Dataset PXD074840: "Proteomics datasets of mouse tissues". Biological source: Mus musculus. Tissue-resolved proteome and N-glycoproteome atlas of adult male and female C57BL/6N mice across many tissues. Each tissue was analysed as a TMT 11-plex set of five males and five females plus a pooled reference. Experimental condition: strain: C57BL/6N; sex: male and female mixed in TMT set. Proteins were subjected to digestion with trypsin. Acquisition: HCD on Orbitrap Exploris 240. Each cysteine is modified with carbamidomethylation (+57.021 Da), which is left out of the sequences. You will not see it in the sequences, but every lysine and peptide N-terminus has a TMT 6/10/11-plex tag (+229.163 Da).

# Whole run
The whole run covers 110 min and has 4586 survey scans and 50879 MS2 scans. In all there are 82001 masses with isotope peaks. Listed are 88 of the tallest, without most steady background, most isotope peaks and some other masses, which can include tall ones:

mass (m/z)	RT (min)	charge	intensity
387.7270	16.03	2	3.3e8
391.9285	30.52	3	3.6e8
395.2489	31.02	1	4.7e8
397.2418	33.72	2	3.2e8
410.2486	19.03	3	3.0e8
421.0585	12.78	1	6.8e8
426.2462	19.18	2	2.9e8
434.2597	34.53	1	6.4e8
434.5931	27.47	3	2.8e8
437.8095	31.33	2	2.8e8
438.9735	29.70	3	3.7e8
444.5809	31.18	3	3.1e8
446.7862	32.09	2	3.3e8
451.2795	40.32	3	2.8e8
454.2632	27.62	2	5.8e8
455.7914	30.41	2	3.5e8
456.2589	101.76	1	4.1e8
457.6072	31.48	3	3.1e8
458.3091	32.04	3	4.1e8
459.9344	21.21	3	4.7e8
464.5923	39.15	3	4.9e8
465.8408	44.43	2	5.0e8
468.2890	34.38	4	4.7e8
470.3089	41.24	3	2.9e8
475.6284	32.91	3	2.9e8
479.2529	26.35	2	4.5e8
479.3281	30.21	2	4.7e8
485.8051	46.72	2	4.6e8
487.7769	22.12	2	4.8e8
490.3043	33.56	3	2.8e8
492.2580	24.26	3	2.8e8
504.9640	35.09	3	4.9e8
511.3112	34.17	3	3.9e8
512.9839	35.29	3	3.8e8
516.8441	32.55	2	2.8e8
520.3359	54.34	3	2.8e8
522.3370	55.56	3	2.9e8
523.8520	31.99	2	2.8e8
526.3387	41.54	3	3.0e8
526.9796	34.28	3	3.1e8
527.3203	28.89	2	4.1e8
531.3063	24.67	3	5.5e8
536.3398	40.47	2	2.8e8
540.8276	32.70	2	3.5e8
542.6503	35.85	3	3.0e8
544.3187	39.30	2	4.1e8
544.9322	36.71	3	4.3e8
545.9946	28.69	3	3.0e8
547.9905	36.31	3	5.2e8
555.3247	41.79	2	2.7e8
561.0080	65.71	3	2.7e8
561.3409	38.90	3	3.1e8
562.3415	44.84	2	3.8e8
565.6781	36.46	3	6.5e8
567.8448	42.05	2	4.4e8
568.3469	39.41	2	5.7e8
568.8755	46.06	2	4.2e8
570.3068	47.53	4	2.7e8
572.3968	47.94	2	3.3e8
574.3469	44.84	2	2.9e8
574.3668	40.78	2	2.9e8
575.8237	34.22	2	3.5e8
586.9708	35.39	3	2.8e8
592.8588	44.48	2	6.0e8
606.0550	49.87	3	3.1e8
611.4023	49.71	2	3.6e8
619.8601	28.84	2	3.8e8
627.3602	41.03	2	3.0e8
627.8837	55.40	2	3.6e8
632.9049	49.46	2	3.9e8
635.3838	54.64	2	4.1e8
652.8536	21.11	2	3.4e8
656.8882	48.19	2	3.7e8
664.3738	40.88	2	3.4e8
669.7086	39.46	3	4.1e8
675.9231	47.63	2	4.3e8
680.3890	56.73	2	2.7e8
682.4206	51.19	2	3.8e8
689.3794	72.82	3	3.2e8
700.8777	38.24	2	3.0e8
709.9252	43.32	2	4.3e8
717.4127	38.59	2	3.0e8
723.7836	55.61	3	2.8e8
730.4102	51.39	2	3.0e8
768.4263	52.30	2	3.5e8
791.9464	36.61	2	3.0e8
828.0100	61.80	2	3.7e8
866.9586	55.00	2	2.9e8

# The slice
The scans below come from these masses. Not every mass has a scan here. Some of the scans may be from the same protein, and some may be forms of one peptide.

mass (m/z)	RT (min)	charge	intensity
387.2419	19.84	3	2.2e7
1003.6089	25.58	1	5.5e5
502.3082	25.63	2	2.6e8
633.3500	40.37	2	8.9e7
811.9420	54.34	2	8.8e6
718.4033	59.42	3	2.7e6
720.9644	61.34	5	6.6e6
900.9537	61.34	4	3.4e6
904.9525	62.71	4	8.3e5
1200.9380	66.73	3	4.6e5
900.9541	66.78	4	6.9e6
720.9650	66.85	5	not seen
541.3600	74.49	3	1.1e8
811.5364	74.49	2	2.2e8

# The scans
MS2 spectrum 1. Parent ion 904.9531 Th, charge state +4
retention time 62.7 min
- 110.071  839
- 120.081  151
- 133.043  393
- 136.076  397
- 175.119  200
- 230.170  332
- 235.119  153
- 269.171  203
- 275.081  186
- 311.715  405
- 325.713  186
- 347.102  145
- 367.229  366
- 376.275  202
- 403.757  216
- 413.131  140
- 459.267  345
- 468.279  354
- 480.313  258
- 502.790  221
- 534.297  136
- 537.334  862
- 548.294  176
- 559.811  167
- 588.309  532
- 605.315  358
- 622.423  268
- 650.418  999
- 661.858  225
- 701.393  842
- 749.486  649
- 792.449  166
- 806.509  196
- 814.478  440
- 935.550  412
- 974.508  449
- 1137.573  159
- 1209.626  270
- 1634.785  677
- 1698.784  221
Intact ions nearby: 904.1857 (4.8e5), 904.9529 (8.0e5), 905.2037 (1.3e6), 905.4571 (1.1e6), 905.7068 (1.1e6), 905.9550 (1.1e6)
Matches:
1. HLGIVGECNIQFALHPTSM(+15.99)EYCIIEVNAR - very high
Explained peaks:
- 110.071  839 [Imm-H]
- 120.081  151 [Imm-F]
- 133.043  393 [Imm-C(cam)]
- 136.076  397 [Imm-Y]
- 175.119  200 [y1]
- 230.170  332 [cleaved tag]
- 235.119  153 [int HP]
- 269.171  203 [b3^2]
- 275.081  186 [int CN]
- 311.715  405 [?]
- 325.713  186 [b4^2]
- 347.102  145 [int GEC]
- 367.229  366 [b1]
- 376.275  202 [?]
- 403.757  216 [b6^2]
- 413.131  140 [?]
- 459.267  345 [y4]
- 468.279  354 [b7^2]
- 480.313  258 [b2]
- 502.790  221 [?]
- 534.297  136 [?]
- 537.334  862 [b3]
- 548.294  176 [b8^2]
- 559.811  167 [?]
- 588.309  532 [y5]
- 605.315  358 [b9^2]
- 622.423  268 [a4]
- 650.418  999 [b4]
- 661.858  225 [b10^2]
- 701.393  842 [y6]
- 749.486  649 [b5]
- 792.449  166 [?]
- 806.509  196 [b6]
- 814.478  440 [y7]
- 935.550  412 [b7]
- 974.508  449 [y8]
- 1137.573  159 [y9]
- 1209.626  270 [b9]
- 1634.785  677 [y14-CH4SO]
- 1698.784  221 [y14]

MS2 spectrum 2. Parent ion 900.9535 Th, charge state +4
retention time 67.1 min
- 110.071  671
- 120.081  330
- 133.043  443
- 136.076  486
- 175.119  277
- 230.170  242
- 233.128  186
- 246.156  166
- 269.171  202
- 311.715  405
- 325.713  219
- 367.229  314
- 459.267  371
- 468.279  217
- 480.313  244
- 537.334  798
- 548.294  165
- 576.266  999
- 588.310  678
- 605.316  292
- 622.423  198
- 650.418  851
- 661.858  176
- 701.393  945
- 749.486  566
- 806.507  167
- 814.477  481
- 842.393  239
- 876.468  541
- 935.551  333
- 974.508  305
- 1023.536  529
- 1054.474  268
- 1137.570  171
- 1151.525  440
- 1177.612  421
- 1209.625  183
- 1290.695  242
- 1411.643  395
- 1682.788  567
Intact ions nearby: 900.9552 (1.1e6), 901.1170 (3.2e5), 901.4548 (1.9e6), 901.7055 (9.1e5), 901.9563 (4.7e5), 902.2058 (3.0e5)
Relative to scan 1, the neutral mass is about 16.00 Da lighter. Recurring here: scan 1's b10^2, y1, y4, y5, y6, y7, y8 and y9. Shifted by that mass: that scan's y14 to 1682.788.
Matches:
1. HLGIVGECNIQFALHPTSMEYCIIEVNAR - very high
Explained peaks:
- 110.071  671 [Imm-H]
- 120.081  330 [Imm-F]
- 133.043  443 [Imm-C(cam)]
- 136.076  486 [Imm-Y]
- 175.119  277 [y1]
- 230.170  242 [cleaved tag]
- 233.128  186 [?]
- 246.156  166 [y2]
- 269.171  202 [b3^2]
- 311.715  405 [?]
- 325.713  219 [b4^2]
- 367.229  314 [b1]
- 459.267  371 [y4]
- 468.279  217 [b7^2]
- 480.313  244 [b2]
- 537.334  798 [b3]
- 548.294  165 [b8^2]
- 576.266  999 [?]
- 588.310  678 [y5]
- 605.316  292 [b9^2]
- 622.423  198 [a4]
- 650.418  851 [b4]
- 661.858  176 [b10^2]
- 701.393  945 [y6]
- 749.486  566 [b5]
- 806.507  167 [b6]
- 814.477  481 [y7]
- 842.393  239 [?]
- 876.468  541 [?]
- 935.551  333 [b7]
- 974.508  305 [y8]
- 1023.536  529 [?]
- 1054.474  268 [?]
- 1137.570  171 [y9]
- 1151.525  440 [?]
- 1177.612  421 [?]
- 1209.625  183 [b9]
- 1290.695  242 [?]
- 1411.643  395 [?]
- 1682.788  567 [y14]

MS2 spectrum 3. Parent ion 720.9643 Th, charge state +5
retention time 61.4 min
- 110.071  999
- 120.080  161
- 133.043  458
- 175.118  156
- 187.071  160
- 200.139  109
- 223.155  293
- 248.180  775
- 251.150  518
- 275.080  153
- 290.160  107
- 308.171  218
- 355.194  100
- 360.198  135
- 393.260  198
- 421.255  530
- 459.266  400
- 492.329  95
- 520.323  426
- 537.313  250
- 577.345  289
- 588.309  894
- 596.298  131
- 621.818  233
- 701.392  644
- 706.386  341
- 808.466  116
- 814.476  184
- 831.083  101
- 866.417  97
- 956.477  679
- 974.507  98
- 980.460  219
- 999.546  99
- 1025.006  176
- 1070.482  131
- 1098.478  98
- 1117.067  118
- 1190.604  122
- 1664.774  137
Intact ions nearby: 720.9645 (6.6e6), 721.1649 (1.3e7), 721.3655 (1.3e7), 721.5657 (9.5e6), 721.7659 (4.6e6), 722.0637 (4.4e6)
The same neutral mass as scan 2, at another charge, but 6 min earlier. The peaks in common include that scan's y1, y4, y5, y6, y7 and y8.
Matches:
1. HLGIVGECNIQFALHPTSMEYCIIEVNAR - high
Explained peaks:
- 110.071  999 [Imm-H]
- 120.080  161 [Imm-F]
- 133.043  458 [Imm-C(cam)]
- 175.118  156 [y1]
- 187.071  160 [?]
- 200.139  109 [?]
- 223.155  293 [?]
- 248.180  775 [?]
- 251.150  518 [?]
- 275.080  153 [?]
- 290.160  107 [?]
- 308.171  218 [?]
- 355.194  100 [?]
- 360.198  135 [y3]
- 393.260  198 [?]
- 421.255  530 [?]
- 459.266  400 [y4]
- 492.329  95 [?]
- 520.323  426 [?]
- 537.313  250 [?]
- 577.345  289 [?]
- 588.309  894 [y5]
- 596.298  131 [?]
- 621.818  233 [?]
- 701.392  644 [y6]
- 706.386  341 [?]
- 808.466  116 [?]
- 814.476  184 [y7]
- 831.083  101 [?]
- 866.417  97 [?]
- 956.477  679 [?]
- 974.507  98 [y8]
- 980.460  219 [?]
- 999.546  99 [?]
- 1025.006  176 [?]
- 1070.482  131 [?]
- 1098.478  98 [?]
- 1117.067  118 [?]
- 1190.604  122 [?]
- 1664.774  137 [y14-H2O]

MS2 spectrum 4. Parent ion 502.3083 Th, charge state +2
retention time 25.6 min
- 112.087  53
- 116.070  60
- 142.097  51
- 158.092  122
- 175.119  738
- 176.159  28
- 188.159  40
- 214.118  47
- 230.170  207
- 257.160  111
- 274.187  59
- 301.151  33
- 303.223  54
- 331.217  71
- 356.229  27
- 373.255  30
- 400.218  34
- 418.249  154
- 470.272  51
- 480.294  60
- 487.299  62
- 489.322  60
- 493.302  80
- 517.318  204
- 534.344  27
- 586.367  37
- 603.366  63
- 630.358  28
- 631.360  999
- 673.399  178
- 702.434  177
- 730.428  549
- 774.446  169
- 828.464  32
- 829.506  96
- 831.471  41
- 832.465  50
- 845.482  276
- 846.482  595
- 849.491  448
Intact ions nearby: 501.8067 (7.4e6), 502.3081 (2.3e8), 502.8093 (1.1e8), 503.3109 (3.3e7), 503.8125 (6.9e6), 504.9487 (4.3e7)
Matches:
1. TSVNVVR - very high
Explained peaks:
- 112.087  53 [Imm-R-NH3]
- 116.070  60 [?]
- 142.097  51 [?]
- 158.092  122 [y1-NH3]
- 175.119  738 [y1]
- 176.159  28 [?]
- 188.159  40 [?]
- 214.118  47 [int VN]
- 230.170  207 [cleaved tag]
- 257.160  111 [y2-NH3]
- 274.187  59 [y2]
- 301.151  33 [int SVN]
- 303.223  54 [a1]
- 331.217  71 [b1]
- 356.229  27 [y3-NH3]
- 373.255  30 [y3]
- 400.218  34 [int SVNV]
- 418.249  154 [b2]
- 470.272  51 [y4-NH3]
- 480.294  60 [?]
- 487.299  62 [y4]
- 489.322  60 [a3]
- 493.302  80 [prec-H2O^2]
- 517.318  204 [b3]
- 534.344  27 [?]
- 586.367  37 [y5]
- 603.366  63 [a4]
- 630.358  28 [?]
- 631.360  999 [b4]
- 673.399  178 [y6]
- 702.434  177 [a5]
- 730.428  549 [b5]
- 774.446  169 [?]
- 828.464  32 [?]
- 829.506  96 [?]
- 831.471  41 [?]
- 832.465  50 [?]
- 845.482  276 [?]
- 846.482  595 [?]
- 849.491  448 [?]

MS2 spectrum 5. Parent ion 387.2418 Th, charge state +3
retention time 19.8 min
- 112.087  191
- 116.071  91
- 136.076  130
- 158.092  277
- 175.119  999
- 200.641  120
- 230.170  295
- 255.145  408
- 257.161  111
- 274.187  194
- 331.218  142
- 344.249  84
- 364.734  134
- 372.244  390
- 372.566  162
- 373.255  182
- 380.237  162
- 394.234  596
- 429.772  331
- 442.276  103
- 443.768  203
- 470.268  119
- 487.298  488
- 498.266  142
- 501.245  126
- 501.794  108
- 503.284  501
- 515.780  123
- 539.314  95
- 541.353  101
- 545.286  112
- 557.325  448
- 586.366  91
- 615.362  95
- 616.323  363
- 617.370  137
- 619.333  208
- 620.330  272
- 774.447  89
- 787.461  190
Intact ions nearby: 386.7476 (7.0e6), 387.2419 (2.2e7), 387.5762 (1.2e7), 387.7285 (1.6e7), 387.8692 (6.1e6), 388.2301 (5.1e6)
Compared with scan 4, the neutral mass is about 156.10 Da heavier. Shared peaks include that scan's y1, y2, y3, y4 and y5. Shifted by that mass: that scan's b4 to 787.461 (b5 here).
Matches:
1. RTSVNVVR - very high
Explained peaks:
- 112.087  191 [Imm-R-NH3]
- 116.071  91 [?]
- 136.076  130 [?]
- 158.092  277 [y1-NH3]
- 175.119  999 [y1]
- 200.641  120 [?]
- 230.170  295 [cleaved tag]
- 255.145  408 [?]
- 257.161  111 [y2-NH3]
- 274.187  194 [y2]
- 331.218  142 [?]
- 344.249  84 [?]
- 364.734  134 [?]
- 372.244  390 [?]
- 372.566  162 [?]
- 373.255  182 [y3]
- 380.237  162 [?]
- 394.234  596 [b5^2]
- 429.772  331 [?]
- 442.276  103 [?]
- 443.768  203 [b6^2]
- 470.268  119 [y4-NH3]
- 487.298  488 [y4]
- 498.266  142 [?]
- 501.245  126 [?]
- 501.794  108 [?]
- 503.284  501 [?]
- 515.780  123 [?]
- 539.314  95 [?]
- 541.353  101 [?]
- 545.286  112 [?]
- 557.325  448 [b3-NH3]
- 586.366  91 [y5]
- 615.362  95 [?]
- 616.323  363 [?]
- 617.370  137 [?]
- 619.333  208 [?]
- 620.330  272 [?]
- 774.447  89 [y7]
- 787.461  190 [b5]

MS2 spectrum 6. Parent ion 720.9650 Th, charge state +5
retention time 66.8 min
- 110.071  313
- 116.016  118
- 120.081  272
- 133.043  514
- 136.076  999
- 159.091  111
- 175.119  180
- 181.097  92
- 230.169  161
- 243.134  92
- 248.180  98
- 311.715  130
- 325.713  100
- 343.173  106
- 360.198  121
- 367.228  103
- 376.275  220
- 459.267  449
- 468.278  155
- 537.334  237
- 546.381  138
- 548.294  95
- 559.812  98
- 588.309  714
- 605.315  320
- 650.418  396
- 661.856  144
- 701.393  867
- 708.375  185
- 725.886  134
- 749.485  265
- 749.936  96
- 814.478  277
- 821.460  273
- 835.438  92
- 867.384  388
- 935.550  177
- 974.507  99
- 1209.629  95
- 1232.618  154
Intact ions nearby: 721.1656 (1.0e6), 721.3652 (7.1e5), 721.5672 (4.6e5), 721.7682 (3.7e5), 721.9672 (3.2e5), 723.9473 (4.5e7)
The same precursor as scan 3, but 5 min later. Shared peaks include that scan's y1, y3, y4, y5, y6, y7 and y8.
Matches:
1. HLGIVGECNIQFALHPTSMEYCIIEVNAR - very high
Explained peaks:
- 110.071  313 [Imm-H]
- 116.016  118 [?]
- 120.081  272 [Imm-F]
- 133.043  514 [Imm-C(cam)]
- 136.076  999 [Imm-Y]
- 159.091  111 [?]
- 175.119  180 [y1]
- 181.097  92 [?]
- 230.169  161 [cleaved tag]
- 243.134  92 [int IE]
- 248.180  98 [?]
- 311.715  130 [?]
- 325.713  100 [b4^2]
- 343.173  106 [y3-NH3]
- 360.198  121 [y3]
- 367.228  103 [b1]
- 376.275  220 [?]
- 459.267  449 [y4]
- 468.278  155 [b7^2]
- 537.334  237 [b3]
- 546.381  138 [?]
- 548.294  95 [b8^2]
- 559.812  98 [?]
- 588.309  714 [y5]
- 605.315  320 [b9^2]
- 650.418  396 [b4]
- 661.856  144 [b10^2]
- 701.393  867 [y6]
- 708.375  185 [?]
- 725.886  134 [b11^2]
- 749.485  265 [b5]
- 749.936  96 [?]
- 814.478  277 [y7]
- 821.460  273 [?]
- 835.438  92 [?]
- 867.384  388 [?]
- 935.550  177 [b7]
- 974.507  99 [y8]
- 1209.629  95 [b9]
- 1232.618  154 [b20^2]

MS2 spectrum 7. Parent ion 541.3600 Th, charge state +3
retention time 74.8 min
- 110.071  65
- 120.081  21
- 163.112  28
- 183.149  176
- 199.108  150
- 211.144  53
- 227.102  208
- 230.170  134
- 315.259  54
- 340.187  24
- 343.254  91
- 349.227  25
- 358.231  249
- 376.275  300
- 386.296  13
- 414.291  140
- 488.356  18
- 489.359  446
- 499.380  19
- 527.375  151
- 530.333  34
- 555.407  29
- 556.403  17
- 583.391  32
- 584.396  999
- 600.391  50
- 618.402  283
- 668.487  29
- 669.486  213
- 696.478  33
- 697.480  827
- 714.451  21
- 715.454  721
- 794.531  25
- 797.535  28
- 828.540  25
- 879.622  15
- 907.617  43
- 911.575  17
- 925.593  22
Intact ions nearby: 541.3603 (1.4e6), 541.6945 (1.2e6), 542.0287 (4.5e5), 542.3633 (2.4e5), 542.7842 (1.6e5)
Matches:
1. IALGIPLPEIK - very high
Explained peaks:
- 110.071  65 [?]
- 120.081  21 [?]
- 163.112  28 [?]
- 183.149  176 [int IP-CO]
- 199.108  150 [int PE-CO]
- 211.144  53 [int IP]
- 227.102  208 [int PE]
- 230.170  134 [cleaved tag]
- 315.259  54 [a1]
- 340.187  24 [int LPE]
- 343.254  91 [b1]
- 349.227  25 [y4-H2O^2]
- 358.231  249 [y4^2]
- 376.275  300 [y1]
- 386.296  13 [a2]
- 414.291  140 [b2]
- 488.356  18 [?]
- 489.359  446 [y2]
- 499.380  19 [a3]
- 527.375  151 [b3]
- 530.333  34 [?]
- 555.407  29 [?]
- 556.403  17 [a4]
- 583.391  32 [?]
- 584.396  999 [b4]
- 600.391  50 [y3-H2O]
- 618.402  283 [y3]
- 668.487  29 [?]
- 669.486  213 [a5]
- 696.478  33 [?]
- 697.480  827 [b5]
- 714.451  21 [?]
- 715.454  721 [y4]
- 794.531  25 [b6]
- 797.535  28 [?]
- 828.540  25 [y5]
- 879.622  15 [a7]
- 907.617  43 [b7]
- 911.575  17 [?]
- 925.593  22 [y6]

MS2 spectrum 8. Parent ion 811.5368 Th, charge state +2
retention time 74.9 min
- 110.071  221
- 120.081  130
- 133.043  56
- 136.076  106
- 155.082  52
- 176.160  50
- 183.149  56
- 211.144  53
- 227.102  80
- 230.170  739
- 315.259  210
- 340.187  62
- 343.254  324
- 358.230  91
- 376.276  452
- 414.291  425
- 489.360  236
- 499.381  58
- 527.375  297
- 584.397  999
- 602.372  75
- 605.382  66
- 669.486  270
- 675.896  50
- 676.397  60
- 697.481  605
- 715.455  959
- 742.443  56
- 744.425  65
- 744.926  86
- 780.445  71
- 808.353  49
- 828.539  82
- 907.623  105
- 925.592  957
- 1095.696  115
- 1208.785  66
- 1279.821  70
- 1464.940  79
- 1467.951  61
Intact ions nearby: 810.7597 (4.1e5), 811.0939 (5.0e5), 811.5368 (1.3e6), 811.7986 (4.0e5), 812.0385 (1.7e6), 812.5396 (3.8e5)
Same neutral mass as scan 7, at another charge and at about the same time. The peaks in common include scan 7's b4, b5, b7, y1, y2, y4, y5 and y6.
Matches:
1. IALGIPLPEIK - very high
Explained peaks:
- 110.071  221 [?]
- 120.081  130 [?]
- 133.043  56 [?]
- 136.076  106 [?]
- 155.082  52 [?]
- 176.160  50 [?]
- 183.149  56 [int IP-CO]
- 211.144  53 [int IP]
- 227.102  80 [int PE]
- 230.170  739 [cleaved tag]
- 315.259  210 [a1]
- 340.187  62 [int LPE]
- 343.254  324 [b1]
- 358.230  91 [?]
- 376.276  452 [y1]
- 414.291  425 [b2]
- 489.360  236 [y2]
- 499.381  58 [a3]
- 527.375  297 [b3]
- 584.397  999 [b4]
- 602.372  75 [?]
- 605.382  66 [?]
- 669.486  270 [a5]
- 675.896  50 [?]
- 676.397  60 [?]
- 697.481  605 [b5]
- 715.455  959 [y4]
- 742.443  56 [?]
- 744.425  65 [?]
- 744.926  86 [?]
- 780.445  71 [?]
- 808.353  49 [?]
- 828.539  82 [y5]
- 907.623  105 [b7]
- 925.592  957 [y6]
- 1095.696  115 [y8]
- 1208.785  66 [y9]
- 1279.821  70 [y10]
- 1464.940  79 [?]
- 1467.951  61 [?]

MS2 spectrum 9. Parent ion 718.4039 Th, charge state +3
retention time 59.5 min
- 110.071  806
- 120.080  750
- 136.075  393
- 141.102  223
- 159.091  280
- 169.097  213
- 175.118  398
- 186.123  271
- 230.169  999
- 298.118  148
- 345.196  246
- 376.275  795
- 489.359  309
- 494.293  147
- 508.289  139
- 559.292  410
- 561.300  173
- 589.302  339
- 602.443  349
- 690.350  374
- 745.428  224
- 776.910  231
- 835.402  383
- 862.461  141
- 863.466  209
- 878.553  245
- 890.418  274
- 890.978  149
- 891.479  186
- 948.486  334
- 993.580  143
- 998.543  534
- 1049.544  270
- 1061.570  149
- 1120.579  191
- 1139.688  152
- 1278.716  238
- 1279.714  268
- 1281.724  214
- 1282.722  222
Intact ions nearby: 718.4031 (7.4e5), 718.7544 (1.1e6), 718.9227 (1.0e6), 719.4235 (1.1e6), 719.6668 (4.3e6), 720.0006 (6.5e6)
Matches:
1. SVTGWKEIEYEVVR - low
Explained peaks:
- 110.071  806 [?]
- 120.080  750 [?]
- 136.075  393 [Imm-Y]
- 141.102  223 [?]
- 159.091  280 [Imm-W]
- 169.097  213 [?]
- 175.118  398 [y1]
- 186.123  271 [?]
- 230.169  999 [cleaved tag]
- 298.118  148 [?]
- 345.196  246 [?]
- 376.275  795 [?]
- 489.359  309 [?]
- 494.293  147 [?]
- 508.289  139 [?]
- 559.292  410 [?]
- 561.300  173 [?]
- 589.302  339 [?]
- 602.443  349 [?]
- 690.350  374 [?]
- 745.428  224 [?]
- 776.910  231 [?]
- 835.402  383 [?]
- 862.461  141 [?]
- 863.466  209 [?]
- 878.553  245 [?]
- 890.418  274 [?]
- 890.978  149 [b11^2]
- 891.479  186 [b11^2+i]
- 948.486  334 [?]
- 993.580  143 [?]
- 998.543  534 [?]
- 1049.544  270 [?]
- 1061.570  149 [?]
- 1120.579  191 [?]
- 1139.688  152 [?]
- 1278.716  238 [?]
- 1279.714  268 [?]
- 1281.724  214 [?]
- 1282.722  222 [?]

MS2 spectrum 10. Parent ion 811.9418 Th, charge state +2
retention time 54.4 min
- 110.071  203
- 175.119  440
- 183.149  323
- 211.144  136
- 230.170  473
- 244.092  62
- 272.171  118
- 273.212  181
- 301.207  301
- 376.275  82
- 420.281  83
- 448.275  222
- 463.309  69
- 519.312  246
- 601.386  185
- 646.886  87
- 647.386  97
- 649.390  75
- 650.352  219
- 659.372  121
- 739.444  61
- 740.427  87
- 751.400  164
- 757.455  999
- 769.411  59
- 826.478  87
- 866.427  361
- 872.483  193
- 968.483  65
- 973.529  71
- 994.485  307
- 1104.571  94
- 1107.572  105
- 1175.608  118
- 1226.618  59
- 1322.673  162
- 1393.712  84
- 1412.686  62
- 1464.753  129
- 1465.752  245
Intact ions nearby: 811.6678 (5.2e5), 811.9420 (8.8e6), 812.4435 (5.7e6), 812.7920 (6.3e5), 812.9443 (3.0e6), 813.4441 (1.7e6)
Matches:
1. AFAMTN(+0.98)QILVER - very high
Explained peaks:
- 110.071  203 [?]
- 175.119  440 [y1]
- 183.149  323 [?]
- 211.144  136 [?]
- 230.170  473 [cleaved tag]
- 244.092  62 [int N(+0.98)Q]
- 272.171  118 [?]
- 273.212  181 [a1]
- 301.207  301 [b1]
- 376.275  82 [?]
- 420.281  83 [a2]
- 448.275  222 [b2]
- 463.309  69 [?]
- 519.312  246 [b3]
- 601.386  185 [?]
- 646.886  87 [?]
- 647.386  97 [?]
- 649.390  75 [?]
- 650.352  219 [b4]
- 659.372  121 [?]
- 739.444  61 [y6-H2O]
- 740.427  87 [y6-NH3]
- 751.400  164 [b5]
- 757.455  999 [y6]
- 769.411  59 [?]
- 826.478  87 [?]
- 866.427  361 [b6]
- 872.483  193 [y7]
- 968.483  65 [?]
- 973.529  71 [y8]
- 994.485  307 [b7]
- 1104.571  94 [y9]
- 1107.572  105 [b8]
- 1175.608  118 [y10]
- 1226.618  59 [?]
- 1322.673  162 [y11]
- 1393.712  84 [?]
- 1412.686  62 [?]
- 1464.753  129 [?]
- 1465.752  245 [?]

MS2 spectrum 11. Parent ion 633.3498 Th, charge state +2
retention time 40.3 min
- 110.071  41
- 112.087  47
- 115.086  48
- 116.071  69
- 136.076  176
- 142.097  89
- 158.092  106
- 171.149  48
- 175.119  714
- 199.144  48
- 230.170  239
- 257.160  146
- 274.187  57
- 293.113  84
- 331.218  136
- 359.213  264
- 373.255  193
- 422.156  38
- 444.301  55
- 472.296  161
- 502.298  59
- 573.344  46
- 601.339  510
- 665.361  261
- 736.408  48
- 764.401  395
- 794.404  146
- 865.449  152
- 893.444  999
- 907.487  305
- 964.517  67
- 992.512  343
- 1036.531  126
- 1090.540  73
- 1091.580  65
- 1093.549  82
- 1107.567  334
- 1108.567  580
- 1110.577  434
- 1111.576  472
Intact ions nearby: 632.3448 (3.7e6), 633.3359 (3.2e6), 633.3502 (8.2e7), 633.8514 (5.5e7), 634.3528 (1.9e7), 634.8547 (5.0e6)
Matches:
1. EIEYEVVR - very high
Explained peaks:
- 110.071  41 [?]
- 112.087  47 [Imm-R-NH3]
- 115.086  48 [?]
- 116.071  69 [?]
- 136.076  176 [Imm-Y]
- 142.097  89 [?]
- 158.092  106 [y1-NH3]
- 171.149  48 [int VV-CO]
- 175.119  714 [y1]
- 199.144  48 [int VV]
- 230.170  239 [cleaved tag]
- 257.160  146 [y2-NH3]
- 274.187  57 [y2]
- 293.113  84 [int EY]
- 331.218  136 [a1]
- 359.213  264 [b1]
- 373.255  193 [y3]
- 422.156  38 [int EYE]
- 444.301  55 [a2]
- 472.296  161 [b2]
- 502.298  59 [y4]
- 573.344  46 [a3]
- 601.339  510 [b3]
- 665.361  261 [y5]
- 736.408  48 [a4]
- 764.401  395 [b4]
- 794.404  146 [y6]
- 865.449  152 [a5]
- 893.444  999 [b5]
- 907.487  305 [y7]
- 964.517  67 [a6]
- 992.512  343 [b6]
- 1036.531  126 [?]
- 1090.540  73 [?]
- 1091.580  65 [b7]
- 1093.549  82 [?]
- 1107.567  334 [?]
- 1108.567  580 [?]
- 1110.577  434 [?]
- 1111.576  472 [?]

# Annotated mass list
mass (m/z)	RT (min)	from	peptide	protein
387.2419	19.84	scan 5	RTSVNVVR	Cps1
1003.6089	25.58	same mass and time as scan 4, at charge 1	TSVNVVR	Cps1
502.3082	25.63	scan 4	TSVNVVR	Cps1
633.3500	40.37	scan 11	EIEYEVVR	Cps1 (or a close relative)
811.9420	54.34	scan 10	AFAMTN(+0.98)QILVER	Cps1
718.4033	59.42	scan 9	SVTGWKEIEYEVVR (uncertain)	Cps1, if the peptide is right
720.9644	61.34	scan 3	HLGIVGECNIQFALHPTSMEYCIIEVNAR	Cps1
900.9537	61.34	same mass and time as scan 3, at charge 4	HLGIVGECNIQFALHPTSMEYCIIEVNAR	Cps1
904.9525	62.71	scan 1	HLGIVGECNIQFALHPTSM(+15.99)EYCIIEVNAR	Cps1
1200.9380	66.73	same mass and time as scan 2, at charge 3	HLGIVGECNIQFALHPTSMEYCIIEVNAR	Cps1
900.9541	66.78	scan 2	HLGIVGECNIQFALHPTSMEYCIIEVNAR	Cps1
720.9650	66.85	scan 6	HLGIVGECNIQFALHPTSMEYCIIEVNAR	Cps1
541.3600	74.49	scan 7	IALGIPLPEIK	Cps1
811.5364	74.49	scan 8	IALGIPLPEIK	Cps1

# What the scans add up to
- Scans 1, 2, 3, 4, 5, 6, 7, 8, 10 and 11: 6 peptides of Carbamoyl-phosphate synthase [ammonia], mitochondrial (Cps1, Q8C196). These scans cover residues 613-624, 631-638, 682-718 and 741-751 of its 1500 residues. 1 of the peptides could also come from a close relative. Scan 9 may belong here too.